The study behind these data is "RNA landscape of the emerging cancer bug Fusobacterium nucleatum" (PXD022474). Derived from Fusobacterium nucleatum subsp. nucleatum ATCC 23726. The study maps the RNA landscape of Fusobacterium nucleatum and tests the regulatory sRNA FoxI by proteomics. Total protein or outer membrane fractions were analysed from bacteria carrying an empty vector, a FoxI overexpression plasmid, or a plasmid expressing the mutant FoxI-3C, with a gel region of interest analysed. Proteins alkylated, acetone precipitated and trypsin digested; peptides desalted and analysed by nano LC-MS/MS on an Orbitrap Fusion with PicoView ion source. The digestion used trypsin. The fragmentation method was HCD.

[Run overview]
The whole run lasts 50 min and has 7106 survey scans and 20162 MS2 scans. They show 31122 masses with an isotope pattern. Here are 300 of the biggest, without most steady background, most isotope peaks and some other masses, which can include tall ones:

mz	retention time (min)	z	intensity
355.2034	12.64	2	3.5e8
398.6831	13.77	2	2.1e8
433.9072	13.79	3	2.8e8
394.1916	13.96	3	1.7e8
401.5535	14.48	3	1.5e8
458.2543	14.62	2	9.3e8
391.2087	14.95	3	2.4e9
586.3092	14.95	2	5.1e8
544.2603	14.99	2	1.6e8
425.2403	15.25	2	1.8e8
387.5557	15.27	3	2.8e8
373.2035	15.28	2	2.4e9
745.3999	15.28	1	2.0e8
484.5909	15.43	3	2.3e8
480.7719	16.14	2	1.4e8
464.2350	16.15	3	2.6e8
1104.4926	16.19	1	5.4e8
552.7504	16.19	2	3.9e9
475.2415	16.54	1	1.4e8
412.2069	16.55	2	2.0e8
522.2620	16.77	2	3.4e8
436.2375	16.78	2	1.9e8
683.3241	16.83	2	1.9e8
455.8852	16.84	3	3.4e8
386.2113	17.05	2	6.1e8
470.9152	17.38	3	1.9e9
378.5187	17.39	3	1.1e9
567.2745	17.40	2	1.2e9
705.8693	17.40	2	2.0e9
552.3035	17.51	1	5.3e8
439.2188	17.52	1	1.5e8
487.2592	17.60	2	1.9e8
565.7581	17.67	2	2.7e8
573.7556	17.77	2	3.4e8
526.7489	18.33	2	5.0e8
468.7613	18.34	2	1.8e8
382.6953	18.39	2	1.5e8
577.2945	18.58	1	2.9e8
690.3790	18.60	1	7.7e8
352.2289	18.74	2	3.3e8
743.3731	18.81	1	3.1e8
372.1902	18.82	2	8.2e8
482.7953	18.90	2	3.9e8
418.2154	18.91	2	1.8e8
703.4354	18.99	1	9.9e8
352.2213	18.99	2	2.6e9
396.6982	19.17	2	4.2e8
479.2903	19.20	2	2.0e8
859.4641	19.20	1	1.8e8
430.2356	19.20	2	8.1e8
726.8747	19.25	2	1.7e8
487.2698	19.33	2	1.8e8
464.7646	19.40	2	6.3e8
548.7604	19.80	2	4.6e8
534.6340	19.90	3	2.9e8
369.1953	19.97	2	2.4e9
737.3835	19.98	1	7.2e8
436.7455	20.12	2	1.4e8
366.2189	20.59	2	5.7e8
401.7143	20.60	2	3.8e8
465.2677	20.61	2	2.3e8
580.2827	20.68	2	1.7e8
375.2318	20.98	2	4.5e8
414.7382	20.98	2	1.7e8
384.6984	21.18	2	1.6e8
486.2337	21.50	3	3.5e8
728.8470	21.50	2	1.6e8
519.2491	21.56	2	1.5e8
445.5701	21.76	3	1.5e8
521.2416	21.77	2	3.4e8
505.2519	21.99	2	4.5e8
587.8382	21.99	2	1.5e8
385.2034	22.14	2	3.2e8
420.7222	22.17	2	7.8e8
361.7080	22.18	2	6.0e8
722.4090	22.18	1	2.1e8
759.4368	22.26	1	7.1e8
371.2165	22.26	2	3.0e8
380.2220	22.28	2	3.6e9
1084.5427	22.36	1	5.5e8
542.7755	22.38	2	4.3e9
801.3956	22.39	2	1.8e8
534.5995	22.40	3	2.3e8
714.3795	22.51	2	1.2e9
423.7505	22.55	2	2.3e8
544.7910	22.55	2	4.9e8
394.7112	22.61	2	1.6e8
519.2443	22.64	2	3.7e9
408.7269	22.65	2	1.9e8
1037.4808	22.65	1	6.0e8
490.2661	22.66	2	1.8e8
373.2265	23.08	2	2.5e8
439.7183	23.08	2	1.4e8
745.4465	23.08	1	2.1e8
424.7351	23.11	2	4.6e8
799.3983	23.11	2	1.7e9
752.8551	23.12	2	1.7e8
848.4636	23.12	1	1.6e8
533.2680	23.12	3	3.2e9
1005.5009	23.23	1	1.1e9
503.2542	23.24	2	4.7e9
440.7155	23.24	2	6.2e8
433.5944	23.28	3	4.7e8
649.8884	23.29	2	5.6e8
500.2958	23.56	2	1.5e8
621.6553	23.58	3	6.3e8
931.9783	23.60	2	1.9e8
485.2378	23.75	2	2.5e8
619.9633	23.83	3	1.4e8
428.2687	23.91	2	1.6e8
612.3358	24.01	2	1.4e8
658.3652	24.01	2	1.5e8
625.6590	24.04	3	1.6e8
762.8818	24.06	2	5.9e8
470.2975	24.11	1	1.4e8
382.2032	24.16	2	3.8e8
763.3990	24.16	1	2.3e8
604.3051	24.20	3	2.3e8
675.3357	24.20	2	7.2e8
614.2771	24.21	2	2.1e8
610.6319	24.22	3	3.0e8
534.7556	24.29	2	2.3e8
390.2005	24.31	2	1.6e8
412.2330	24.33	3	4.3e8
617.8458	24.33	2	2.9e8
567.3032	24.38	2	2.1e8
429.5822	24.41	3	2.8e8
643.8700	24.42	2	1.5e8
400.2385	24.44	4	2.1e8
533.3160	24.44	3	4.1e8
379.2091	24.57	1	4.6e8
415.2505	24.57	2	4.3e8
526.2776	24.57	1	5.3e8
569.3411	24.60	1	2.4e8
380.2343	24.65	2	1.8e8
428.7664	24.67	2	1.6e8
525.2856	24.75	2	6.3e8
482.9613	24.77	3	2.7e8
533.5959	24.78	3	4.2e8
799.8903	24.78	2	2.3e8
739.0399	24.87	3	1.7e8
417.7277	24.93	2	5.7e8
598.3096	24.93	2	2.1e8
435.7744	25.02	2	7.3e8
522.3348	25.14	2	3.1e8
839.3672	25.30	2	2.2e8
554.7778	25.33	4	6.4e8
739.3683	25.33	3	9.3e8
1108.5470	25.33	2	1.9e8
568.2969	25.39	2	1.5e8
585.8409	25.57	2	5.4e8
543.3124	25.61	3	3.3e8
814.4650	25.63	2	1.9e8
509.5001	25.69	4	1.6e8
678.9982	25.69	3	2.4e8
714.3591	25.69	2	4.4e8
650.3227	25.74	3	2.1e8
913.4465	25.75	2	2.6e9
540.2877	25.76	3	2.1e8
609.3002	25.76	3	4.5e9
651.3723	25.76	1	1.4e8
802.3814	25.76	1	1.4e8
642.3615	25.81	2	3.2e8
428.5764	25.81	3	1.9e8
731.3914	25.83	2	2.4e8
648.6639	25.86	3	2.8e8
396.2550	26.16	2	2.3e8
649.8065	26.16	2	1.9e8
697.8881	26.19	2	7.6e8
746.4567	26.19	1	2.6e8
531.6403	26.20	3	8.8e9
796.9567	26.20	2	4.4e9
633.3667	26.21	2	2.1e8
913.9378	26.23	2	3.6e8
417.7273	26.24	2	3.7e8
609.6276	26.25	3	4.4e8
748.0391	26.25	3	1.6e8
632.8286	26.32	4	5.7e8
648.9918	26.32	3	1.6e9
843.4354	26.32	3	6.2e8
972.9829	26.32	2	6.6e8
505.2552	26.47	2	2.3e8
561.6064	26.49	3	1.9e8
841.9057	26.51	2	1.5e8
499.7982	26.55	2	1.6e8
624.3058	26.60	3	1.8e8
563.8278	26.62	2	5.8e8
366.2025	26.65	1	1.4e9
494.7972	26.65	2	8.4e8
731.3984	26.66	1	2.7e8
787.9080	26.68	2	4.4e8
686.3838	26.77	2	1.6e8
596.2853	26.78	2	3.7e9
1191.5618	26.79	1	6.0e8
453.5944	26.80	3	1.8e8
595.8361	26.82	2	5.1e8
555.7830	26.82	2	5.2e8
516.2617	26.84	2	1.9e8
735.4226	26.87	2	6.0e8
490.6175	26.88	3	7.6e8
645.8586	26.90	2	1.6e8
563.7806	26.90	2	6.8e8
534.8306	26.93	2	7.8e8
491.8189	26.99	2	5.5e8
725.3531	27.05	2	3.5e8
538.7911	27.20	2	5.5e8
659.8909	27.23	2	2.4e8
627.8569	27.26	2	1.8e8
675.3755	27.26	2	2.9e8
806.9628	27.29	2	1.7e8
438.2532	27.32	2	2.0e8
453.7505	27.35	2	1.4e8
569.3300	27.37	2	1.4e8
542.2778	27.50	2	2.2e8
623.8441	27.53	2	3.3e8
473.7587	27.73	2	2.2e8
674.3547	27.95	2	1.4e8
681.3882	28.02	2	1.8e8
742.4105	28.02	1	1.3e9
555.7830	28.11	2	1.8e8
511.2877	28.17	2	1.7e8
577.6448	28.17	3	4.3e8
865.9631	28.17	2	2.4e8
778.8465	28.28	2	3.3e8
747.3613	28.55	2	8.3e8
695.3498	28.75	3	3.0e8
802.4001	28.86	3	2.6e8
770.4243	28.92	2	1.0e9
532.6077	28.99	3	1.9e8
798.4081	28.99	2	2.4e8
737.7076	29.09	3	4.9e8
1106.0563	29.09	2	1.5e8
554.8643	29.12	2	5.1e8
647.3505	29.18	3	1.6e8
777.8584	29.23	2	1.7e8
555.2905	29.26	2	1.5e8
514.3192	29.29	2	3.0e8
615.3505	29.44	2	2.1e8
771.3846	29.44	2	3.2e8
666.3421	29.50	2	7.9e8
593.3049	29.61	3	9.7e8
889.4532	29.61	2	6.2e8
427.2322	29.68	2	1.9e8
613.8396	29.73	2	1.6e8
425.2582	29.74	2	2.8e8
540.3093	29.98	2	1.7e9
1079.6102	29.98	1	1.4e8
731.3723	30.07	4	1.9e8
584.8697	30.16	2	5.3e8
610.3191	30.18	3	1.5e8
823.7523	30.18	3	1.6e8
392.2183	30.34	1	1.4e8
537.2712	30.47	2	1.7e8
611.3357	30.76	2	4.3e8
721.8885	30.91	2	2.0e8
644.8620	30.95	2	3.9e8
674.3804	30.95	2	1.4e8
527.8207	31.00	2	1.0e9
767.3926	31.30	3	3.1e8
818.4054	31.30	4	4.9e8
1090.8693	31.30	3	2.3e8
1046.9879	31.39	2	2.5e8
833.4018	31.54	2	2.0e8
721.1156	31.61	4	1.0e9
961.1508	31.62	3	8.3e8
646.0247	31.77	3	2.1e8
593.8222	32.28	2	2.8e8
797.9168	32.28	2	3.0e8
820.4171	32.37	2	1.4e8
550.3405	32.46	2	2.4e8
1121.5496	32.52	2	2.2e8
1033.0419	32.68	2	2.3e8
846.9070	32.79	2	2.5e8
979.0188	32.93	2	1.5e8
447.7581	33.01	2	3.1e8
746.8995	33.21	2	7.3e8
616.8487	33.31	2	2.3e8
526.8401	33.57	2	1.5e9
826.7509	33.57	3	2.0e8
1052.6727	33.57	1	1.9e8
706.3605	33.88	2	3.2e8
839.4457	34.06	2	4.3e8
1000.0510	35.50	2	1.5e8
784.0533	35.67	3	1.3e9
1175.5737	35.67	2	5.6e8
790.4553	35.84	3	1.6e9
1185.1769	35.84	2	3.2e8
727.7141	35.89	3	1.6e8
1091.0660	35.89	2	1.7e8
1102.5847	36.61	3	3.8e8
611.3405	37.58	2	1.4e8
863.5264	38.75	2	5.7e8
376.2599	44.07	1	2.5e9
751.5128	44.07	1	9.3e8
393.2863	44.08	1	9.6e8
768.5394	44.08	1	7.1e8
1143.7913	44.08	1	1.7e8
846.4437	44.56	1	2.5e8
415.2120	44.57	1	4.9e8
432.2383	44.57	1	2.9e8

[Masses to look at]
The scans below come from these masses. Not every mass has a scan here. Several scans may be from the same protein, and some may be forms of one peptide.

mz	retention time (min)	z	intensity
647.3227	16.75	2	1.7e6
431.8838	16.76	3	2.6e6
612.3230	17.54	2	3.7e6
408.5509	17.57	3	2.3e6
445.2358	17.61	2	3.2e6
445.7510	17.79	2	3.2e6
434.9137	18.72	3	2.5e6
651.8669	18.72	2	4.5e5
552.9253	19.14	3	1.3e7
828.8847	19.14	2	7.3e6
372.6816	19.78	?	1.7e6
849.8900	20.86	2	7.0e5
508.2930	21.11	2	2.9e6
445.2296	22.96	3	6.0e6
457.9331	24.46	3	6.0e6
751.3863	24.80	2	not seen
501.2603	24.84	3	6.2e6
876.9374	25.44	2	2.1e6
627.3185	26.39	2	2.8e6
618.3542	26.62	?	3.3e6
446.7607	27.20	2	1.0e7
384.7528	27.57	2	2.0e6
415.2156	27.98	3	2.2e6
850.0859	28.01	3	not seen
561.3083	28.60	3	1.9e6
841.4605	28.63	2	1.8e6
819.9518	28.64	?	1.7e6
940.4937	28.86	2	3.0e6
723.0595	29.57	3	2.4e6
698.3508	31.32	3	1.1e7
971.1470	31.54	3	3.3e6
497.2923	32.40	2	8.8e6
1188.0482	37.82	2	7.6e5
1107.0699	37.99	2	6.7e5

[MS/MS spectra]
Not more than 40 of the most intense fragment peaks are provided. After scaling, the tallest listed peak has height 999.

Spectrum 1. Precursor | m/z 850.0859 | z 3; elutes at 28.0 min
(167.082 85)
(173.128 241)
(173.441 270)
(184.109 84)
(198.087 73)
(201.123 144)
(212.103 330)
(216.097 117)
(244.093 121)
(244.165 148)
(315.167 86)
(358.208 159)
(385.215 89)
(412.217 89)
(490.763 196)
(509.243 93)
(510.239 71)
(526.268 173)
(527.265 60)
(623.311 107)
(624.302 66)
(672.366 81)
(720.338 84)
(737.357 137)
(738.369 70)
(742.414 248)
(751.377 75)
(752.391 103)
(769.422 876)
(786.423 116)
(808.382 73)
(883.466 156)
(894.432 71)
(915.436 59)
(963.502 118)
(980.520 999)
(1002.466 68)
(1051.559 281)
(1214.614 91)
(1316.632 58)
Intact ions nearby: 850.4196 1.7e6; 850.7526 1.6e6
Suggested sequence: SLNEGATLM[Oxidation]SVNTYAPNPSNINPK [0.90]
From: SH3b domain-containing protein (HMPREF0397_0745, D5RC10)
Fragment annotation: 244.165 [y2], 358.208 [y3], 672.366 [y6], 769.422 [y7], 385.215 [y7²⁺], 883.466 [y8], 980.520 [y9], 490.763 [y9²⁺], 1051.559 [y10], 1214.614 [y11], 201.123 [b2], 315.167 [b3], 752.391 [y7-NH3], 963.502 [y9-NH3], 915.436 [b9-H2O], 1002.466 [b10-H2O], 1316.632 [b13-H2O], 173.128 [a2], 184.109 [int PN-CO], 198.087 [int NT-H2O], 212.103 [int PN], 216.097 [int NT], 244.093 [int NE], 412.217 [int PSNI]

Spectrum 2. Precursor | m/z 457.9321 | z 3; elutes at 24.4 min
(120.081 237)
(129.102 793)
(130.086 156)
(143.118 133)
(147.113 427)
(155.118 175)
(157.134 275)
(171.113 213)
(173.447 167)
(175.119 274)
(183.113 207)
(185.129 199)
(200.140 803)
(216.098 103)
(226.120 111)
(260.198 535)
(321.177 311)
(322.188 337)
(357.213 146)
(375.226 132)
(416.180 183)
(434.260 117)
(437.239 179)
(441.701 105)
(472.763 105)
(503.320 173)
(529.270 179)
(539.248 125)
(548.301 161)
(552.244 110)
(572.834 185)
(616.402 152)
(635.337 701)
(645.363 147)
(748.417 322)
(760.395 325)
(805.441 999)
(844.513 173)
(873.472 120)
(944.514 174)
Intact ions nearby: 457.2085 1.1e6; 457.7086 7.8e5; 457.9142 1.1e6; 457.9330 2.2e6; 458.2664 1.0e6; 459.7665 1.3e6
Suggested sequence: NIGDKDIIKDLK [0.99]
From: Polysaccharide deacetylase (HMPREF0397_0556, D5RBH1)
Fragment annotation: 147.113 [y1], 260.198 [y2], 375.226 [y3], 503.320 [y4], 616.402 [y5], 844.513 [y7], 572.834 [y10²⁺], 129.102 [y1-H2O], 130.086 [y1-NH3], 357.213 [y3-H2O], 200.140 [a2], 416.180 [int GDKD]

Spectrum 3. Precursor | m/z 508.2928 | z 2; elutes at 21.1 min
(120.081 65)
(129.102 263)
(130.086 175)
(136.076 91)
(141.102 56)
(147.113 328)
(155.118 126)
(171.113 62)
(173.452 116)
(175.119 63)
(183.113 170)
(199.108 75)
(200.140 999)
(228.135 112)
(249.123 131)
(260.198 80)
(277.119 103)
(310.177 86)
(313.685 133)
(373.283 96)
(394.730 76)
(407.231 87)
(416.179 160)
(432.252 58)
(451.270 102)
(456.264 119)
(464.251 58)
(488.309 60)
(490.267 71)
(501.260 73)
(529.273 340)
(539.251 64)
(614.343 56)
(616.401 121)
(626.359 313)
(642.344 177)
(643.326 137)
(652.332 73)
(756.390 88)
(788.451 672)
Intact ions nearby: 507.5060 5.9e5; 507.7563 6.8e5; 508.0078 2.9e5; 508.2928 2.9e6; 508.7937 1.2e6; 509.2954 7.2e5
Against scan 2, this peptide measures about 356.20 Da lighter. Shared peaks include scan 2's y1 and y2. Shifted by that mass, divided by the ion's charge: that scan's y7 to 488.309 (y4 here), y10²⁺ to 394.730 (y7²⁺ here).
Suggested sequence: NIGDKDIIK [0.99]
From: Polysaccharide deacetylase (HMPREF0397_0556, D5RBH1)
Fragment annotation: 147.113 [y1], 260.198 [y2], 373.283 [y3], 488.309 [y4], 616.401 [y5], 788.451 [y7], 394.730 [y7²⁺], 451.270 [y8²⁺], 228.135 [b2], 756.390 [b7], 129.102 [y1-H2O], 130.086 [y1-NH3], 200.140 [a2], 171.113 [int IG], 416.179 [int GDKD]

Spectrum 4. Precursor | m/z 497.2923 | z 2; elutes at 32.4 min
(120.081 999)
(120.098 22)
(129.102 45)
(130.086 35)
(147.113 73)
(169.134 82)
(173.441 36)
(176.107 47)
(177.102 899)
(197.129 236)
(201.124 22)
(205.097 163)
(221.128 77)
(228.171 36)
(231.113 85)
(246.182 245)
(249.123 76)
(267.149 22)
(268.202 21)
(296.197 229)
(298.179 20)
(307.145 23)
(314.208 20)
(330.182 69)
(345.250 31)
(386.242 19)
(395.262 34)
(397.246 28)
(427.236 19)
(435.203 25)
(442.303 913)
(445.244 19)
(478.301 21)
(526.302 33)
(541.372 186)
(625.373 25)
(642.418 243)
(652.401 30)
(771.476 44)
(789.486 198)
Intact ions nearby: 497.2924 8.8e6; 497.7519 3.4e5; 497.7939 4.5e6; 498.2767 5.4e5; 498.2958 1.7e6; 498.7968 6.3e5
Suggested sequence: GFFTVPVVK [0.99]
From: SH3b domain-containing protein (HMPREF0397_0745, D5RC10)
Fragment annotation: 147.113 [y1], 246.182 [y2], 345.250 [y3], 442.303 [y4], 541.372 [y5], 642.418 [y6], 789.486 [y7], 205.097 [b2], 129.102 [y1-H2O], 130.086 [y1-NH3], 228.171 [y2-H2O], 771.476 [y7-H2O], 386.242 [y7-H2O²⁺], 435.203 [b4-H2O], 177.102 [a2], 169.134 [int VP-CO], 197.129 [int VP], 201.124 [int TV], 221.128 [int FT-CO], 231.113 [int FT-H2O], 249.123 [int FT], 296.197 [int VPV], 395.262 [int VPVV], 397.246 [int TVPV], 445.244 [int FTVP], 120.081 [immonium F]

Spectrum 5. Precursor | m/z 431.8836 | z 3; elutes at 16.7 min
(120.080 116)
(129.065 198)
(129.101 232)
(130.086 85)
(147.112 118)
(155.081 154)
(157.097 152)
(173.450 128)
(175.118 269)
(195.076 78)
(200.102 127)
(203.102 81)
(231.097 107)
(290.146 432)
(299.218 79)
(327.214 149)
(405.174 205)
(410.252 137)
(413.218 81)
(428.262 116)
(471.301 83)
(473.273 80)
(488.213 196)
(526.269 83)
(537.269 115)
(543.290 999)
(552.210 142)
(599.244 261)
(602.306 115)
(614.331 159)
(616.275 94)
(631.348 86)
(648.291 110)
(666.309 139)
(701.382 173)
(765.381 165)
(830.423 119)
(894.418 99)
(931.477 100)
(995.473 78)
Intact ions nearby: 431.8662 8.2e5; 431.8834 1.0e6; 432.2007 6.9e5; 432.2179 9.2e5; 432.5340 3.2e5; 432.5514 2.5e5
Suggested sequence: VGAATEVEM[Oxidation]KDK [0.99]
From: Chaperonin GroEL (groEL, Q8R5X7)
Fragment annotation: 147.112 [y1], 537.269 [y4], 666.309 [y5], 765.381 [y6], 894.418 [y7], 995.473 [y8], 157.097 [b2], 130.086 [y1-NH3], 473.273 [y4-CH4SO], 648.291 [y5-H2O], 701.382 [y6-CH4SO], 830.423 [y7-CH4SO], 931.477 [y8-CH4SO], 129.101 [a2], 200.102 [int GAA]
Probable second peptide in the scan: RGLTDAQM[Oxidation]DDR (3+), giving 175.118 [y1], 290.146 [y2], 327.214 [b3], 405.174 [y3], 428.262 [b4], 543.290 [b5], 552.210 [y4]

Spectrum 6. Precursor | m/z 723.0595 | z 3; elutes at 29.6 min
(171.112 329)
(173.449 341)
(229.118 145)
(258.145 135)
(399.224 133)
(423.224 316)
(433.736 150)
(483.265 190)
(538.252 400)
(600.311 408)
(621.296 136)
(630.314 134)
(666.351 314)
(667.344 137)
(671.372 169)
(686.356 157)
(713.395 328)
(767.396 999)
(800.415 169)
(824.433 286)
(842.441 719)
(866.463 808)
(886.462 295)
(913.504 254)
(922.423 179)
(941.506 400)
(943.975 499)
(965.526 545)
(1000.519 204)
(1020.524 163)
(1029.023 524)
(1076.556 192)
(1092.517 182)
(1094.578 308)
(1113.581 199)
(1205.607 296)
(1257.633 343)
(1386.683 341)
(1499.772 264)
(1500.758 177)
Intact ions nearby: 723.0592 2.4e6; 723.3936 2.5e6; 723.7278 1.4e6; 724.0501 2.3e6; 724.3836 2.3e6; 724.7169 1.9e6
Suggested sequence: EEVKELIASNLVEIGGHTTK [0.90]
From: Polysaccharide deacetylase (HMPREF0397_0556, D5RBH1)
Fragment annotation: 600.311 [y6], 713.395 [y7], 842.441 [y8], 941.506 [y9], 1113.581 [b10]
Probable second peptide in the scan: IGIDGSKLEYEVVTKDFEK (3+), giving 171.112 [b2], 399.224 [b4], 423.224 [y3], 538.252 [y4], 666.351 [y5], 671.372 [b7], 767.396 [y6], 866.463 [y7], 913.504 [b9], 965.526 [y8], 1094.578 [y9], 1205.607 [b11], 1257.633 [y10], 1386.683 [y11], 1499.772 [y12]

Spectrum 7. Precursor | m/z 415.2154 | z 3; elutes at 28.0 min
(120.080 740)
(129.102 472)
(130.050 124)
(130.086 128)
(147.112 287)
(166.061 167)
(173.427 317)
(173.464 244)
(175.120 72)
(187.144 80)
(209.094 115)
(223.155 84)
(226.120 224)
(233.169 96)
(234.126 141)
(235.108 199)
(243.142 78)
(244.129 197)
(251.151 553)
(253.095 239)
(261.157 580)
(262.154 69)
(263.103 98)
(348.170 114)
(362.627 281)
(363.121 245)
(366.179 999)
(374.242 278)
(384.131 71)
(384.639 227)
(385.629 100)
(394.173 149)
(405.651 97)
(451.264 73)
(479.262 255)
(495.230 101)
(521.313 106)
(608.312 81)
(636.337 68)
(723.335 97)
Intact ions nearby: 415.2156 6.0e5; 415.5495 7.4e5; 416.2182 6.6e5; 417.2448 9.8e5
Suggested sequence: IHDLEDFINK [0.99]
From: SH3b domain-containing protein (HMPREF0397_0745, D5RC10)
Fragment annotation: 147.112 [y1], 261.157 [y2], 374.242 [y3], 521.313 [y4], 636.337 [y5], 251.151 [b2], 366.179 [b3], 479.262 [b4], 608.312 [b5], 723.335 [b6], 129.102 [y1-H2O], 130.086 [y1-NH3], 244.129 [y2-NH3], 348.170 [b3-H2O], 223.155 [a2], 451.264 [a4], 235.108 [int DF-CO], 253.095 [int HD], 263.103 [int DF], 120.080 [immonium F]

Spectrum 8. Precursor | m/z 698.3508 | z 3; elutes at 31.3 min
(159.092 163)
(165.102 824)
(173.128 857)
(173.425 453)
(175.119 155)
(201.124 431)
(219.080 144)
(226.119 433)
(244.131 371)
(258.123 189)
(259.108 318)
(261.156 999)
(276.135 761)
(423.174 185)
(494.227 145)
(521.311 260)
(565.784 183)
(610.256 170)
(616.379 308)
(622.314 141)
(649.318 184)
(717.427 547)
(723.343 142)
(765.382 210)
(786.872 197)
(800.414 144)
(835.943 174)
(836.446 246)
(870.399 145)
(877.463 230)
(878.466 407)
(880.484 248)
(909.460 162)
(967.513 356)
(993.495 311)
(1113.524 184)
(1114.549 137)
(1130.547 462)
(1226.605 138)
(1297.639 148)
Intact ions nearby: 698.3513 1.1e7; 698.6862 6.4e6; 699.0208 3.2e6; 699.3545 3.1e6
Suggested sequence: FQM[Oxidation]ALDKIHDLEDFINK [0.99]
From: SH3b domain-containing protein (HMPREF0397_0745, D5RC10)
Fragment annotation: 261.156 [y2], 521.311 [y4], 765.382 [y6], 878.466 [y7], 993.495 [y8], 1130.547 [y9], 565.784 [y9²⁺], 622.314 [y10²⁺], 800.414 [y13²⁺], 835.943 [y14²⁺], 909.460 [y15²⁺], 276.135 [b2], 423.174 [b3], 786.872 [b13²⁺], 244.131 [y2-NH3], 1113.524 [y9-NH3], 1226.605 [y10-NH3], 877.463 [y15-CH4SO²⁺], 258.123 [b2-H2O], 259.108 [b2-NH3], 219.080 [int M[Oxidation]A], 836.446 [y14²⁺+i]

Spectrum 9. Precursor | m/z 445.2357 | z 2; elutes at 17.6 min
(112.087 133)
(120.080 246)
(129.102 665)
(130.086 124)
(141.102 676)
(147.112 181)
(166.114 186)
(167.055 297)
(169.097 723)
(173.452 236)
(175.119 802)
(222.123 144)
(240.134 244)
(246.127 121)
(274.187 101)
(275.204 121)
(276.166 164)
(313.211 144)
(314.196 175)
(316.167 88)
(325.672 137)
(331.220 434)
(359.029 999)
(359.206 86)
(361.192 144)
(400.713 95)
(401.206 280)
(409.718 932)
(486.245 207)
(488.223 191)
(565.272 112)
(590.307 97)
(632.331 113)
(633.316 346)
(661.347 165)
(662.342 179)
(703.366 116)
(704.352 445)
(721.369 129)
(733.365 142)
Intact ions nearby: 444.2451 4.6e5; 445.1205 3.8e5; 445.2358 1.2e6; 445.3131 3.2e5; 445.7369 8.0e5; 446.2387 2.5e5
Suggested sequence: APAFGDRR [0.98]
From: Chaperonin GroEL (groEL, Q8R5X7)
Fragment annotation: 175.119 [y1], 331.220 [y2], 325.672 [y5²⁺], 721.369 [y6], 361.192 [y6²⁺], 409.718 [y7²⁺], 169.097 [b2], 240.134 [b3], 313.211 [y2-H2O], 314.196 [y2-NH3], 486.245 [y4-NH3], 632.331 [y5-H2O], 633.316 [y5-NH3], 703.366 [y6-H2O], 704.352 [y6-NH3], 400.713 [y7-H2O²⁺], 401.206 [y7-NH3²⁺], 222.123 [b3-H2O], 141.102 [a2], 316.167 [int PAF], 112.087 [immonium R-NH3], 120.080 [immonium F]

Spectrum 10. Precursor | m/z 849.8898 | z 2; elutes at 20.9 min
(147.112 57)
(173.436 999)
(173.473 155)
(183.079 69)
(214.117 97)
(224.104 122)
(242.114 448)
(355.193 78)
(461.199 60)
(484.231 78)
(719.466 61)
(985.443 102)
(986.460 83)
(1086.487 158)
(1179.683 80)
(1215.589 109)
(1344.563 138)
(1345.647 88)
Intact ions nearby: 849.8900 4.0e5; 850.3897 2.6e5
Suggested sequence: [Acetyl]-AQIEETTSDYDKEK [0.35] or other [0.65]
From: a variant or close relative of Chaperonin GroEL (groEL, Q8R5X7), if the peptide is right
Fragment annotation: 147.112 [y1], 985.443 [y8], 1086.487 [y9], 1344.563 [y11], 242.114 [b2], 355.193 [b3], 484.231 [b4], 224.104 [b2-H2O], 214.117 [a2]

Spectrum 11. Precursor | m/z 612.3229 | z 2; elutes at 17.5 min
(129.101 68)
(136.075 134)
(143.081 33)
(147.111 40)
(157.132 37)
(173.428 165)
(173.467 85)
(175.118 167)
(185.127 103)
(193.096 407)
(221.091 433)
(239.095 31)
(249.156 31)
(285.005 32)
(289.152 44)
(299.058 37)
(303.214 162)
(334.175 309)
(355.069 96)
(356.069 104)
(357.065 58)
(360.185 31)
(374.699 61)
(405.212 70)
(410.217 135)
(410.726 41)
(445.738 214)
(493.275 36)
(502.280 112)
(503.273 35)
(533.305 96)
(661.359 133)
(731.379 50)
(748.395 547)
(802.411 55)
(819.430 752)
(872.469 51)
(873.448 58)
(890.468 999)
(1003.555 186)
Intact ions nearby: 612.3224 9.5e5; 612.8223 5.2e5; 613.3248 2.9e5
Suggested sequence: GYIAASQTEKR [0.99]
From: SH3b domain-containing protein (HMPREF0397_0745, D5RC10)
Fragment annotation: 175.118 [y1], 303.214 [y2], 533.305 [y4], 661.359 [y5], 748.395 [y6], 374.699 [y6²⁺], 819.430 [y7], 410.217 [y7²⁺], 890.468 [y8], 445.738 [y8²⁺], 1003.555 [y9], 502.280 [y9²⁺], 221.091 [b2], 334.175 [b3], 405.212 [b4], 802.411 [y7-NH3], 872.469 [y8-H2O], 873.448 [y8-NH3], 493.275 [y9-H2O²⁺], 193.096 [a2], 143.081 [int AA], 157.132 [int IA-CO], 185.127 [int IA], 136.075 [immonium Y]

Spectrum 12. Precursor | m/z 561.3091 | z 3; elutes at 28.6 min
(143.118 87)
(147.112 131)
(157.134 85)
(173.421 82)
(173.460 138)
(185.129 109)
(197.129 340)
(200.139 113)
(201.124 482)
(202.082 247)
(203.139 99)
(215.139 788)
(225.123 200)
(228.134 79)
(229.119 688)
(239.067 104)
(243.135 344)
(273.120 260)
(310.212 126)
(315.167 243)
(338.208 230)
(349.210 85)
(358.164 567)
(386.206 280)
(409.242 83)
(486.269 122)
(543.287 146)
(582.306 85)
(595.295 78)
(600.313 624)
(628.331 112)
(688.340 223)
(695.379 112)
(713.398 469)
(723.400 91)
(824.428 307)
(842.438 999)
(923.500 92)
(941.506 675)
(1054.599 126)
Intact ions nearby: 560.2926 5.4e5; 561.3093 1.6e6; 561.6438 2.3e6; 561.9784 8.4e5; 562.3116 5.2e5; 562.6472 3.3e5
Compared with scan 6, the neutral mass is about 485.25 Da lighter. Shared peaks include that scan's y6, y7, y8 and y9. Moved by the same mass: that scan's b10 to 628.331 (b6 here).
Suggested sequence: ELIASNLVEIGGHTTK [0.99]
From: Polysaccharide deacetylase (HMPREF0397_0556, D5RBH1)
Fragment annotation: 147.112 [y1], 349.210 [y3], 486.269 [y4], 543.287 [y5], 600.313 [y6], 713.398 [y7], 842.438 [y8], 941.506 [y9], 1054.599 [y10], 243.135 [b2], 628.331 [b6], 582.306 [y6-H2O], 695.379 [y7-H2O], 824.428 [y8-H2O], 923.500 [y9-H2O], 225.123 [b2-H2O], 338.208 [b3-H2O], 409.242 [b4-H2O], 723.400 [b7-H2O], 215.139 [a2], 157.134 [int IA-CO], 185.129 [int IA], 200.139 [int NL-CO], 201.124 [int VE-CO], 202.082 [int SN], 228.134 [int NL], 229.119 [int VE], 273.120 [int ASN], 315.167 [int SNL], 386.206 [int IASN]

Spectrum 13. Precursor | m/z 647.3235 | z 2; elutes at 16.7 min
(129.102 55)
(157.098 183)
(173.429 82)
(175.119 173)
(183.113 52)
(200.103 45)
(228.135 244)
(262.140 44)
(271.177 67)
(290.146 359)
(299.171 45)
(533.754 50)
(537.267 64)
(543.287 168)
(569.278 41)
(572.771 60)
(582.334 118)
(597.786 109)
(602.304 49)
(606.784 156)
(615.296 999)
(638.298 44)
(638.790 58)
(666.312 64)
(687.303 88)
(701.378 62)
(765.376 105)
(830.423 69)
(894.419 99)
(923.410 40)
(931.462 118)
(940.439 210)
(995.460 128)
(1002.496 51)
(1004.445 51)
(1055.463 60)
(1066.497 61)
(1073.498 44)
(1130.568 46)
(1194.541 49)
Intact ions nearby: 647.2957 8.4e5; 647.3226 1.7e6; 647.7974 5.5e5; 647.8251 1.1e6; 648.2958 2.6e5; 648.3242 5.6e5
Same neutral mass as scan 5, in a different charge state and at about the same time. Shared peaks include that scan's b2, y4, y5, y6, y7 and y8.
Suggested sequence: VGAATEVEM[Oxidation]KDK [0.99]
From: Chaperonin GroEL (groEL, Q8R5X7)
Fragment annotation: 262.140 [y2], 537.267 [y4], 666.312 [y5], 765.376 [y6], 894.419 [y7], 995.460 [y8], 1066.497 [y9], 533.754 [y9²⁺], 569.278 [y10²⁺], 597.786 [y11²⁺], 157.098 [b2], 228.135 [b3], 299.171 [b4], 701.378 [y6-CH4SO], 830.423 [y7-CH4SO], 1130.568 [y11-CH4SO], 129.102 [a2], 271.177 [a4], 200.103 [int GAA]

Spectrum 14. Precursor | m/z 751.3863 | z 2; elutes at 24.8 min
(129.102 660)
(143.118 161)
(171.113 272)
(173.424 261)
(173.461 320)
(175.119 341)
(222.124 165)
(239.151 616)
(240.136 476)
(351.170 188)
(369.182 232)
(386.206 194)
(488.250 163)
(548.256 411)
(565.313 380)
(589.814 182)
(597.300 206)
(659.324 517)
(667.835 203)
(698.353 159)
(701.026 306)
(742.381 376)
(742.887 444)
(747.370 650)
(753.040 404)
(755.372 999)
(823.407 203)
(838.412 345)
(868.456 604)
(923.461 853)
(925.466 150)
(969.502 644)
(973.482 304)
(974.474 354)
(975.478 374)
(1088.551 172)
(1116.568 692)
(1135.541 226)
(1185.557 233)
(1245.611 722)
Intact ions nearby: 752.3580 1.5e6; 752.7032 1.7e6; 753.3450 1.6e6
Suggested sequence: QKEFTLGTYTGTR [0.99]
From: SH3b domain-containing protein (HMPREF0397_0745, D5RC10)
Fragment annotation: 175.119 [y1], 597.300 [y5], 698.353 [y6], 755.372 [y7], 868.456 [y8], 969.502 [y9], 1116.568 [y10], 1245.611 [y11], 386.206 [b3], 239.151 [b2-H2O], 240.136 [b2-NH3], 369.182 [b3-NH3], 742.381 [precursor-H2O²⁺], 143.118 [int LG-CO], 171.113 [int LG], 742.887 [precursor-H2O²⁺+i]

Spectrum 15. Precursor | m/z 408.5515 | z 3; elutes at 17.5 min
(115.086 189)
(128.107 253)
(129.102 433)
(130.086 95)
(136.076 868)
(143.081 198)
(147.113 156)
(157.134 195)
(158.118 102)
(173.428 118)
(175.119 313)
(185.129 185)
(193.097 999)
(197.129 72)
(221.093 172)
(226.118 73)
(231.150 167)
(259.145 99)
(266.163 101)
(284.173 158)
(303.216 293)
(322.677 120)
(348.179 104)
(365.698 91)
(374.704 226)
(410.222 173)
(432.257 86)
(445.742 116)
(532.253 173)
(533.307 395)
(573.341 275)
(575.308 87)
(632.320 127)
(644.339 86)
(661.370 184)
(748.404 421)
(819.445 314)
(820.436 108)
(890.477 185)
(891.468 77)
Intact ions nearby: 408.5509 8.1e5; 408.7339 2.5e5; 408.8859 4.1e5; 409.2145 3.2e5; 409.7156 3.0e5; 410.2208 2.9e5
Same neutral mass as scan 11, at another charge and at about the same time. The peaks in common include scan 11's y4, y5, y6, y6²⁺, y7, y7²⁺, y8 and y8²⁺.
Suggested sequence: GYIAASQTEKR [0.99]
From: SH3b domain-containing protein (HMPREF0397_0745, D5RC10)
Fragment annotation: 175.119 [y1], 303.216 [y2], 432.257 [y3], 533.307 [y4], 661.370 [y5], 748.404 [y6], 374.704 [y6²⁺], 819.445 [y7], 410.222 [y7²⁺], 890.477 [y8], 445.742 [y8²⁺], 221.093 [b2], 644.339 [y5-NH3], 322.677 [y5-NH3²⁺], 365.698 [y6-H2O²⁺], 575.308 [y10-NH3²⁺], 193.097 [a2], 115.086 [int AA-CO], 143.081 [int AA], 157.134 [int IA-CO], 185.129 [int IA], 136.076 [immonium Y]

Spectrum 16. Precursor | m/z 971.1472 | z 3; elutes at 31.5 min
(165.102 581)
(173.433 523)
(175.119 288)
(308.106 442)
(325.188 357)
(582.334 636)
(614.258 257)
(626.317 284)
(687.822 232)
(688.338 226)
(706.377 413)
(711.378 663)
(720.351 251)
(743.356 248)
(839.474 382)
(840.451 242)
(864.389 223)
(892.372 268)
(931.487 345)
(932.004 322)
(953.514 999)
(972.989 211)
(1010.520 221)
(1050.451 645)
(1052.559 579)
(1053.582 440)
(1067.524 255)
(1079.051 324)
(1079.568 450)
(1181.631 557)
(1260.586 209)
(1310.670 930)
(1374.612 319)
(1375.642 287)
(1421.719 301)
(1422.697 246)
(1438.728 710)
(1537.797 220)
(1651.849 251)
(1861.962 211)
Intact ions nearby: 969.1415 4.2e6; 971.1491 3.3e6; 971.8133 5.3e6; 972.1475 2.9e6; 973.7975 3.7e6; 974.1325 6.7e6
Suggested sequence: FC[Carbamidomethyl]GGGYLHGTPINVQEEVNKEFFLR [0.99]
From: SH3b domain-containing protein (HMPREF0397_0745, D5RC10)
Fragment annotation: 175.119 [y1], 582.334 [y4], 711.378 [y5], 839.474 [y6], 953.514 [y7], 1181.631 [y9], 1310.670 [y10], 1438.728 [y11], 1537.797 [y12], 1651.849 [y13], 1861.962 [y15], 931.487 [y15²⁺], 1010.520 [y17²⁺], 1079.051 [y18²⁺], 308.106 [b2], 892.372 [b8], 1050.451 [b10], 1260.586 [b12], 1374.612 [b13], 687.822 [b13²⁺], 1421.719 [y11-NH3], 325.188 [int PIN]

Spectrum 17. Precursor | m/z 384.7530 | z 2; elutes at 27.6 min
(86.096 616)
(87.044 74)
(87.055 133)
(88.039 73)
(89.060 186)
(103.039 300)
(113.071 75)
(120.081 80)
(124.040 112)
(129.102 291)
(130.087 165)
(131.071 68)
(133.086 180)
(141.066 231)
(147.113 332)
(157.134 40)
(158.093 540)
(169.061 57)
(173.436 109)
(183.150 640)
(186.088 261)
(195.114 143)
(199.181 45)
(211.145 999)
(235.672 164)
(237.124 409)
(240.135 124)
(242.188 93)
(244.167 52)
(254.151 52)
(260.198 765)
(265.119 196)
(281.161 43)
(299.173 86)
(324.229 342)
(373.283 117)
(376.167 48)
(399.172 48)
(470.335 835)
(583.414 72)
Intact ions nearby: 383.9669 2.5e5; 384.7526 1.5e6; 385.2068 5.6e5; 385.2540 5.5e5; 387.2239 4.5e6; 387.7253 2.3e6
Suggested sequence: NALPILK [0.95]
From: Polysaccharide deacetylase (HMPREF0397_0556, D5RBH1)
Fragment annotation: 147.113 [y1], 260.198 [y2], 373.283 [y3], 470.335 [y4], 235.672 [y4²⁺], 583.414 [y5], 186.088 [b2], 299.173 [b3], 129.102 [y1-H2O], 130.087 [y1-NH3], 242.188 [y2-H2O], 169.061 [b2-NH3], 281.161 [b3-H2O], 87.055 [a1], 158.093 [a2], 183.150 [int LP-CO], 211.145 [int LP], 324.229 [int LPI], 86.096 [immonium L/I]

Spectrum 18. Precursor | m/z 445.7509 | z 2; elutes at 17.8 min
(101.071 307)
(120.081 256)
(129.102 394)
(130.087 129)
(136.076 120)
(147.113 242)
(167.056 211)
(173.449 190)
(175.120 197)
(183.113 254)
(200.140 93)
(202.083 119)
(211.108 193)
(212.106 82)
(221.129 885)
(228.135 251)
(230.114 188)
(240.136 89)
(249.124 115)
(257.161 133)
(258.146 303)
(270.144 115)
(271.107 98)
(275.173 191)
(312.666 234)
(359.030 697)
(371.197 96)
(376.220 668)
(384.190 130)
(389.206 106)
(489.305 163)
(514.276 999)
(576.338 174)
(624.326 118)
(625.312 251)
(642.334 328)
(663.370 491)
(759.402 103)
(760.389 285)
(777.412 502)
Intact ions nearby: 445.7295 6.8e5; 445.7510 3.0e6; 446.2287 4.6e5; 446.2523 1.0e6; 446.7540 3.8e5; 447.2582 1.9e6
Suggested sequence: INSSITQK [0.99]
From: Cytidylyltransferase (spsF, D5RFG0)
Fragment annotation: 147.113 [y1], 275.173 [y2], 376.220 [y3], 489.305 [y4], 576.338 [y5], 663.370 [y6], 777.412 [y7], 389.206 [y7²⁺], 228.135 [b2], 129.102 [y1-H2O], 130.087 [y1-NH3], 257.161 [y2-H2O], 258.146 [y2-NH3], 759.402 [y7-H2O], 760.389 [y7-NH3], 211.108 [b2-NH3], 384.190 [b4-H2O], 200.140 [a2], 101.071 [immonium Q]

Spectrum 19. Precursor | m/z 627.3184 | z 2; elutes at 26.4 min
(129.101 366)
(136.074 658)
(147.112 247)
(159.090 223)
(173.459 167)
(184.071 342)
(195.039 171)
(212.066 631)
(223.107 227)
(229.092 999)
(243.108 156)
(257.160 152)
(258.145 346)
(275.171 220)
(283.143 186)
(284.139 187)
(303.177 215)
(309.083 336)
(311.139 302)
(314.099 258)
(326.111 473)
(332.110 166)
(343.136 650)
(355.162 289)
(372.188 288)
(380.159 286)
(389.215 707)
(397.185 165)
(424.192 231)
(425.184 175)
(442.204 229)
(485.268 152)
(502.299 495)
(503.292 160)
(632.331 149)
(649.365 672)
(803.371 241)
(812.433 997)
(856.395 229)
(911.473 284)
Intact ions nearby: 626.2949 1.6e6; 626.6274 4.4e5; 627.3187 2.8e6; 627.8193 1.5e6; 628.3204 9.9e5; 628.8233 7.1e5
Suggested sequence: NNNVYFLNQK [0.99]
From: Polysaccharide deacetylase (HMPREF0397_0556, D5RBH1)
Fragment annotation: 147.112 [y1], 275.171 [y2], 389.215 [y3], 502.299 [y4], 649.365 [y5], 812.433 [y6], 229.092 [b2], 343.136 [b3], 442.204 [b4], 129.101 [y1-H2O], 257.160 [y2-H2O], 258.145 [y2-NH3], 372.188 [y3-NH3], 485.268 [y4-NH3], 632.331 [y5-NH3], 212.066 [b2-NH3], 326.111 [b3-NH3], 424.192 [b4-H2O], 425.184 [b4-NH3], 243.108 [int NQ], 283.143 [int YF-CO], 311.139 [int YF], 136.074 [immonium Y]

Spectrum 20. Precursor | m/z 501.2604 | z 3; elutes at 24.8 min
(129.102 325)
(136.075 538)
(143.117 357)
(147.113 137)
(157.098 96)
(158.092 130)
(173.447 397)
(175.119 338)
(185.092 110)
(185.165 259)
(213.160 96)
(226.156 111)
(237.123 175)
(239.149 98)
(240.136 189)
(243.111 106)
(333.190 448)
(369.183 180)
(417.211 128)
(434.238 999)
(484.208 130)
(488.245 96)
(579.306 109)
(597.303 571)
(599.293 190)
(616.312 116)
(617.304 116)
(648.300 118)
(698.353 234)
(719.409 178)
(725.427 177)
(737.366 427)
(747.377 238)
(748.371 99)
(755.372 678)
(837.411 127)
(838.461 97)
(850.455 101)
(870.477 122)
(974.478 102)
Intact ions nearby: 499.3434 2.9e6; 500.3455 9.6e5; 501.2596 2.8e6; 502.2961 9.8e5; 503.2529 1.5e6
Same neutral mass as scan 14, at another charge and at about the same time. Recurring here: that scan's y1, y5, y6 and y7.
Suggested sequence: QKEFTLGTYTGTR [0.99]
From: SH3b domain-containing protein (HMPREF0397_0745, D5RC10)
Fragment annotation: 175.119 [y1], 333.190 [y3], 434.238 [y4], 597.303 [y5], 698.353 [y6], 755.372 [y7], 158.092 [y1-NH3], 417.211 [y4-NH3], 737.366 [y7-H2O], 239.149 [b2-H2O], 240.136 [b2-NH3], 369.183 [b3-NH3], 185.092 [b3-NH3²⁺], 616.312 [b5-H2O], 136.075 [immonium Y]

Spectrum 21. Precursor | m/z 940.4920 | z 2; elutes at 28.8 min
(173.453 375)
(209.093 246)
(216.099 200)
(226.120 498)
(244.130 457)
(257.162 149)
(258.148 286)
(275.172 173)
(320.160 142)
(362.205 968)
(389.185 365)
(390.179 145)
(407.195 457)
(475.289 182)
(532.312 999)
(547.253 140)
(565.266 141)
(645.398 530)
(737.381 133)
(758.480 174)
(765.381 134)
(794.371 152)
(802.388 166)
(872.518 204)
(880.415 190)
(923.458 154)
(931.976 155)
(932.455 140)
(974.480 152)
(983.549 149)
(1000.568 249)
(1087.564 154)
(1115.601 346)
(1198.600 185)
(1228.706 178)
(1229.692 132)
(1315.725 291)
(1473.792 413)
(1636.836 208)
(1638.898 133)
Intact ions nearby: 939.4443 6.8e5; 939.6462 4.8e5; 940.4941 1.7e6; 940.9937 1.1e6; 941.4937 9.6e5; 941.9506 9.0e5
Suggested sequence: DKYGTSLDQNLLGISQK [0.99]
From: SH3b domain-containing protein (HMPREF0397_0745, D5RC10)
Fragment annotation: 275.172 [y2], 362.205 [y3], 475.289 [y4], 532.312 [y5], 645.398 [y6], 758.480 [y7], 872.518 [y8], 1000.568 [y9], 1115.601 [y10], 1228.706 [y11], 1315.725 [y12], 1473.792 [y14], 1636.836 [y15], 244.130 [b2], 407.195 [b3], 565.266 [b5], 765.381 [b7], 880.415 [b8], 257.162 [y2-H2O], 258.148 [y2-NH3], 983.549 [y9-NH3], 226.120 [b2-H2O], 389.185 [b3-H2O], 547.253 [b5-H2O], 737.381 [a7], 931.976 [precursor-NH3²⁺], 216.099 [int SQ]

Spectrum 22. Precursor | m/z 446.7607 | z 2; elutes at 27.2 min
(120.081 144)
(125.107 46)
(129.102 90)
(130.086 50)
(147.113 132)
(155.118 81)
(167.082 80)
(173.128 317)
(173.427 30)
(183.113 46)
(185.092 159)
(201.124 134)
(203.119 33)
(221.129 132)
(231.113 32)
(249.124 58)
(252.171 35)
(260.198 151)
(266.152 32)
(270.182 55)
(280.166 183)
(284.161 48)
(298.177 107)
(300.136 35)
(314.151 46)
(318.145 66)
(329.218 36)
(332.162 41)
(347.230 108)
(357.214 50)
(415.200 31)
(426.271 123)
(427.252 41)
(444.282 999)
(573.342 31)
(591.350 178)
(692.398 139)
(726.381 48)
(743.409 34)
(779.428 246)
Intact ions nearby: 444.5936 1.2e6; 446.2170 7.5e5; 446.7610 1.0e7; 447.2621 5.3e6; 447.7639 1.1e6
Suggested sequence: LSTFPSIK [0.99]
From: SH3b domain-containing protein (HMPREF0397_0745, D5RC10)
Fragment annotation: 147.113 [y1], 260.198 [y2], 347.230 [y3], 444.282 [y4], 591.350 [y5], 692.398 [y6], 779.428 [y7], 201.124 [b2], 129.102 [y1-H2O], 130.086 [y1-NH3], 329.218 [y3-H2O], 426.271 [y4-H2O], 427.252 [y4-NH3], 573.342 [y5-H2O], 183.113 [b2-H2O], 284.161 [b3-H2O], 173.128 [a2], 167.082 [int PS-H2O], 185.092 [int PS], 221.129 [int TF-CO], 231.113 [int TF-H2O], 249.124 [int TF], 280.166 [int PSI-H2O], 298.177 [int PSI], 314.151 [int FPS-H2O], 332.162 [int FPS], 120.081 [immonium F]

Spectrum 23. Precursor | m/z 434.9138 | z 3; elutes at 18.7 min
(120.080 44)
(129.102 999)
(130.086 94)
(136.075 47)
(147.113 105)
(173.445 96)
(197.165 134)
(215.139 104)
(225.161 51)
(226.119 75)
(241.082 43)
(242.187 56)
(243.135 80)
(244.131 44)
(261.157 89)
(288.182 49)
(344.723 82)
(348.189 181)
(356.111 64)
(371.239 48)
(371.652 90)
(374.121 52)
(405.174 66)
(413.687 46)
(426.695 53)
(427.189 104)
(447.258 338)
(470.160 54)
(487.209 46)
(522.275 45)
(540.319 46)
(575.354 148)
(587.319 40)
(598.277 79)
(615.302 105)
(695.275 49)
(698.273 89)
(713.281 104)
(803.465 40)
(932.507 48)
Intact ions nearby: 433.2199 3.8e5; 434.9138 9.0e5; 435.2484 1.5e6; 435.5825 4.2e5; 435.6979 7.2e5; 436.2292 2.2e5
Suggested sequence: KIEEDLKVSNK [0.99]
From: Polysaccharide deacetylase (HMPREF0397_0556, D5RBH1)
Fragment annotation: 147.113 [y1], 261.157 [y2], 348.189 [y3], 447.258 [y4], 575.354 [y5], 288.182 [y5²⁺], 344.723 [y6²⁺], 803.465 [y7], 932.507 [y8], 242.187 [b2], 615.302 [b5], 129.102 [y1-H2O], 130.086 [y1-NH3], 244.131 [y2-NH3], 522.275 [y9-H2O²⁺], 225.161 [b2-NH3], 598.277 [b5-NH3], 356.111 [int EED-H2O], 374.121 [int EED]

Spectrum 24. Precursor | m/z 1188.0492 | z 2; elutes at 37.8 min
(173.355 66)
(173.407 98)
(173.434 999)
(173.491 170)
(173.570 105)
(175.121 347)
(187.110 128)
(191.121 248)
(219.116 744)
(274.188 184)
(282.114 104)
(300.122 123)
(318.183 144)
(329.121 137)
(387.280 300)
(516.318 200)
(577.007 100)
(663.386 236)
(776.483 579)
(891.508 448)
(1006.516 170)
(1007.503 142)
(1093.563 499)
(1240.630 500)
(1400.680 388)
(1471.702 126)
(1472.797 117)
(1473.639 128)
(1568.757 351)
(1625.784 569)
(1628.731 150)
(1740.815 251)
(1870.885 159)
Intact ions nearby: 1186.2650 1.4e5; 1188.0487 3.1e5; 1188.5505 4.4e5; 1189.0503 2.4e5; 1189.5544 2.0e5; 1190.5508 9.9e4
Suggested sequence: FAVSTEDGPAC[Carbamidomethyl]FSDDLFEIVR [0.99]
From: Polysaccharide deacetylase (HMPREF0397_0556, D5RBH1)
Fragment annotation: 175.121 [y1], 274.188 [y2], 387.280 [y3], 516.318 [y4], 663.386 [y5], 776.483 [y6], 891.508 [y7], 1006.516 [y8], 1093.563 [y9], 1240.630 [y10], 1400.680 [y11], 1471.702 [y12], 1568.757 [y13], 1625.784 [y14], 1740.815 [y15], 219.116 [b2], 318.183 [b3], 191.121 [a2], 187.110 [int VS]

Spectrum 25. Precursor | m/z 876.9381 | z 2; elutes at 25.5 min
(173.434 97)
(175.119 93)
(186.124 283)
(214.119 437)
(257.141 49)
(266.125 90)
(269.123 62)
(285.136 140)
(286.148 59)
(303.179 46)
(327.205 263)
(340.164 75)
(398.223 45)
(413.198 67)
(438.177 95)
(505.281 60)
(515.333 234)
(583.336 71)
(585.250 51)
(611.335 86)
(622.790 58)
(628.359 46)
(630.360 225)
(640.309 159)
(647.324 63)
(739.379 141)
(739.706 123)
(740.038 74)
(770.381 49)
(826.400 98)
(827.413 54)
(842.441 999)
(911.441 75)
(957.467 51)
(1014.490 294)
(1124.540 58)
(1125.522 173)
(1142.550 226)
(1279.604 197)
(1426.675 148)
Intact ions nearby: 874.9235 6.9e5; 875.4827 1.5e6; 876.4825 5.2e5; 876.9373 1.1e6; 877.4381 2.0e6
Suggested sequence: NVIFHQGDPDDVIQR [0.99]
From: Cytidylyltransferase (spsF, D5RFG0)
Fragment annotation: 175.119 [y1], 303.179 [y2], 515.333 [y4], 630.360 [y5], 842.441 [y7], 957.467 [y8], 1014.490 [y9], 1142.550 [y10], 1279.604 [y11], 640.309 [y11²⁺], 1426.675 [y12], 770.381 [y13²⁺], 214.119 [b2], 327.205 [b3], 611.335 [b5], 911.441 [b8], 286.148 [y2-NH3], 1124.540 [y10-H2O], 1125.522 [y10-NH3], 186.124 [a2], 583.336 [a5], 257.141 [int FH-CO], 266.125 [int HQ], 285.136 [int FH], 398.223 [int IFH], 413.198 [int FHQ], 438.177 [int HQGD]

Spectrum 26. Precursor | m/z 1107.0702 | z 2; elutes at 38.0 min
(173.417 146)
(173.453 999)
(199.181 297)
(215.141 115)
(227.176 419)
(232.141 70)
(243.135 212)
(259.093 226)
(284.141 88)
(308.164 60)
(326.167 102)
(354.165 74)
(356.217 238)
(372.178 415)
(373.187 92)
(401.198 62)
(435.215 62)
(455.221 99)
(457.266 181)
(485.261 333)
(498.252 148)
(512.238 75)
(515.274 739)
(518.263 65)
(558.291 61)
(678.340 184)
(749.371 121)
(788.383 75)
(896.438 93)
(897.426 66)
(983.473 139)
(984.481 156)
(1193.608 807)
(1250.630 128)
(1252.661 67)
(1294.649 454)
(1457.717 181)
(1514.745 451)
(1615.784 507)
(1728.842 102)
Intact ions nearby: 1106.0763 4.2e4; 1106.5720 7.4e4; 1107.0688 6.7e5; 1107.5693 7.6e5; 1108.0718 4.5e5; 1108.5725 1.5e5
Suggested sequence: ILEEITGYTPISFAYPWGR [0.99]
From: Polysaccharide deacetylase (HMPREF0397_0556, D5RBH1)
Fragment annotation: 232.141 [y2], 515.274 [y4], 678.340 [y5], 749.371 [y6], 896.438 [y7], 983.473 [y8], 1193.608 [y10], 1294.649 [y11], 1457.717 [y12], 1514.745 [y13], 1615.784 [y14], 1728.842 [y15], 227.176 [b2], 356.217 [b3], 485.261 [b4], 401.198 [y3-NH3], 498.252 [y4-NH3], 199.181 [a2], 457.266 [a4], 243.135 [int LE], 259.093 [int EE], 284.141 [int PW], 354.165 [int LEE-H2O], 372.178 [int LEE], 984.481 [y8+i]

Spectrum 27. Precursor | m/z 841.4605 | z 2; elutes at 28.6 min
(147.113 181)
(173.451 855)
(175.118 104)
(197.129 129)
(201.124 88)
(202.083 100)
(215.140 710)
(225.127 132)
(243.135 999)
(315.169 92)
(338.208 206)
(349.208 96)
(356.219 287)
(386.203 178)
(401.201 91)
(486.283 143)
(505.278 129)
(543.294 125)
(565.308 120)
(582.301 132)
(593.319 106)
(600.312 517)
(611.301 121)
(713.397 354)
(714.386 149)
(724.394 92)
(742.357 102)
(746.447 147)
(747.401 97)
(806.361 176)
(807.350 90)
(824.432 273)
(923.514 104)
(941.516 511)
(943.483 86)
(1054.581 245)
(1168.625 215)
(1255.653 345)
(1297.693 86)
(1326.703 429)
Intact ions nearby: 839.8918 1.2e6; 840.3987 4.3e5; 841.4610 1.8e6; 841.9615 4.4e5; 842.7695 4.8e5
Same neutral mass as scan 12, in a different charge state and at about the same time. The peaks in common include that scan's b2, y1, y3, y5, y6, y7, y9 and y10.
Suggested sequence: ELIASNLVEIGGHTTK [0.99]
From: Polysaccharide deacetylase (HMPREF0397_0556, D5RBH1)
Fragment annotation: 147.113 [y1], 349.208 [y3], 543.294 [y5], 600.312 [y6], 713.397 [y7], 941.516 [y9], 1054.581 [y10], 1168.625 [y11], 1255.653 [y12], 1326.703 [y13], 243.135 [b2], 356.219 [b3], 582.301 [y6-H2O], 824.432 [y8-H2O], 225.127 [b2-H2O], 338.208 [b3-H2O], 611.301 [b6-NH3], 724.394 [b7-NH3], 215.140 [a2], 202.083 [int SN], 315.169 [int SNL], 386.203 [int IASN]

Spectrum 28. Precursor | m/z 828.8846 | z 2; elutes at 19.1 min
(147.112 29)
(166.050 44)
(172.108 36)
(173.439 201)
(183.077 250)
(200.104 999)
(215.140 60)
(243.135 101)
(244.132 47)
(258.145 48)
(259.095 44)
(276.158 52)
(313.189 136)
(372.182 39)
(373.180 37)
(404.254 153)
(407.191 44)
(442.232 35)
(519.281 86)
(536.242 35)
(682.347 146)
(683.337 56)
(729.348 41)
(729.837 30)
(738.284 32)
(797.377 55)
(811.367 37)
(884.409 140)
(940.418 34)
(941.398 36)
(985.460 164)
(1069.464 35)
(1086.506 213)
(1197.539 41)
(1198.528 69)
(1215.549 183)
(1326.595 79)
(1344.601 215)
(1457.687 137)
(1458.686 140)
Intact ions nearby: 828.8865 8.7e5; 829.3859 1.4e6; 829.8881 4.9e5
Suggested sequence: AQIEETTSDYDKEK [0.99]
From: a variant or close relative of Chaperonin GroEL (groEL, Q8R5X7)
Fragment annotation: 147.112 [y1], 276.158 [y2], 404.254 [y3], 519.281 [y4], 682.347 [y5], 797.377 [y6], 884.409 [y7], 985.460 [y8], 1086.506 [y9], 1215.549 [y10], 1344.601 [y11], 1457.687 [y12], 729.348 [y12²⁺], 200.104 [b2], 313.189 [b3], 442.232 [b4], 258.145 [y2-H2O], 1069.464 [y9-NH3], 1197.539 [y10-H2O], 1198.528 [y10-NH3], 1326.595 [y11-H2O], 183.077 [b2-NH3], 172.108 [a2], 215.140 [int IE-CO], 243.135 [int IE], 244.132 [int DK], 259.095 [int EE], 372.182 [int IEE], 536.242 [int YDKE], 1458.686 [y12+i]

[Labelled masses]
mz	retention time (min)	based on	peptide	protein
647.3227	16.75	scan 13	VGAATEVEM[Oxidation]KDK	groEL
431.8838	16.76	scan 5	VGAATEVEM[Oxidation]KDK	groEL
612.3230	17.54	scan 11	GYIAASQTEKR	SH3b domain-containing protein (D5RC10)
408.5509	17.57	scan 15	GYIAASQTEKR	SH3b domain-containing protein (D5RC10)
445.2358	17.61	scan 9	APAFGDRR	groEL
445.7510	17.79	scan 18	INSSITQK	spsF
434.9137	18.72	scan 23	KIEEDLKVSNK	Polysaccharide deacetylase (D5RBH1)
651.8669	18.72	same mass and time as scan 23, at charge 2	KIEEDLKVSNK	Polysaccharide deacetylase (D5RBH1)
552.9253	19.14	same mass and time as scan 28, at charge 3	AQIEETTSDYDKEK	a variant or close relative of groEL
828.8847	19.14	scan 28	AQIEETTSDYDKEK	a variant or close relative of groEL
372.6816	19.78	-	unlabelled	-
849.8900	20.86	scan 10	[Acetyl]-AQIEETTSDYDKEK (only a guess)	a variant or close relative of groEL, if the peptide is right
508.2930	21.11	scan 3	NIGDKDIIK	Polysaccharide deacetylase (D5RBH1)
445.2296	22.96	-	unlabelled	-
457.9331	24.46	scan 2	NIGDKDIIKDLK	Polysaccharide deacetylase (D5RBH1)
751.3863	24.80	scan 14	QKEFTLGTYTGTR	SH3b domain-containing protein (D5RC10)
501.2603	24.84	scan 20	QKEFTLGTYTGTR	SH3b domain-containing protein (D5RC10)
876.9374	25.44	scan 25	NVIFHQGDPDDVIQR	spsF
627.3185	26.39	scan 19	NNNVYFLNQK	Polysaccharide deacetylase (D5RBH1)
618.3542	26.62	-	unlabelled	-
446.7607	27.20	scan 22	LSTFPSIK	SH3b domain-containing protein (D5RC10)
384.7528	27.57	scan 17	NALPILK	Polysaccharide deacetylase (D5RBH1)
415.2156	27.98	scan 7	IHDLEDFINK	SH3b domain-containing protein (D5RC10)
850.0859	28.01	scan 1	SLNEGATLM[Oxidation]SVNTYAPNPSNINPK	SH3b domain-containing protein (D5RC10)
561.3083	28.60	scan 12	ELIASNLVEIGGHTTK	Polysaccharide deacetylase (D5RBH1)
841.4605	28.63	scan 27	ELIASNLVEIGGHTTK	Polysaccharide deacetylase (D5RBH1)
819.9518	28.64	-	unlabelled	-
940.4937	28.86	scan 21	DKYGTSLDQNLLGISQK	SH3b domain-containing protein (D5RC10)
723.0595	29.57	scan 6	EEVKELIASNLVEIGGHTTK	Polysaccharide deacetylase (D5RBH1)
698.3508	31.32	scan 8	FQM[Oxidation]ALDKIHDLEDFINK	SH3b domain-containing protein (D5RC10)
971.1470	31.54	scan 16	FC[Carbamidomethyl]GGGYLHGTPINVQEEVNKEFFLR	SH3b domain-containing protein (D5RC10)
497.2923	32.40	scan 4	GFFTVPVVK	SH3b domain-containing protein (D5RC10)
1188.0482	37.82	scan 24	FAVSTEDGPAC[Carbamidomethyl]FSDDLFEIVR	Polysaccharide deacetylase (D5RBH1)
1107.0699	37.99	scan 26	ILEEITGYTPISFAYPWGR	Polysaccharide deacetylase (D5RBH1)

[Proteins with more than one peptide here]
- Scans 1, 4, 7, 8, 11, 14, 15, 16, 20, 21 and 22: 9 peptides of SH3b domain-containing protein (HMPREF0397_0745, D5RC10). These scans cover residues 122-132, 136-176, 180-196, 236-243, 294-302 and 324-361 of its 400 residues.
- Scans 2, 3, 6, 12, 17, 19, 23, 24, 26 and 27: 9 peptides of Polysaccharide deacetylase (HMPREF0397_0556, D5RBH1). These scans cover residues 9-30, 175-181, 219-238, 249-278 and 294-314 of its 360 residues.
- Scans 5, 9, 13 and 28: 3 peptides of Chaperonin GroEL (groEL, Q8R5X7) or of its close relatives. Scan 10 may belong here too.
- Scans 18 and 25: 2 peptides of Cytidylyltransferase (spsF, D5RFG0). These scans cover residues 404-418 and 567-574 of its 595 residues.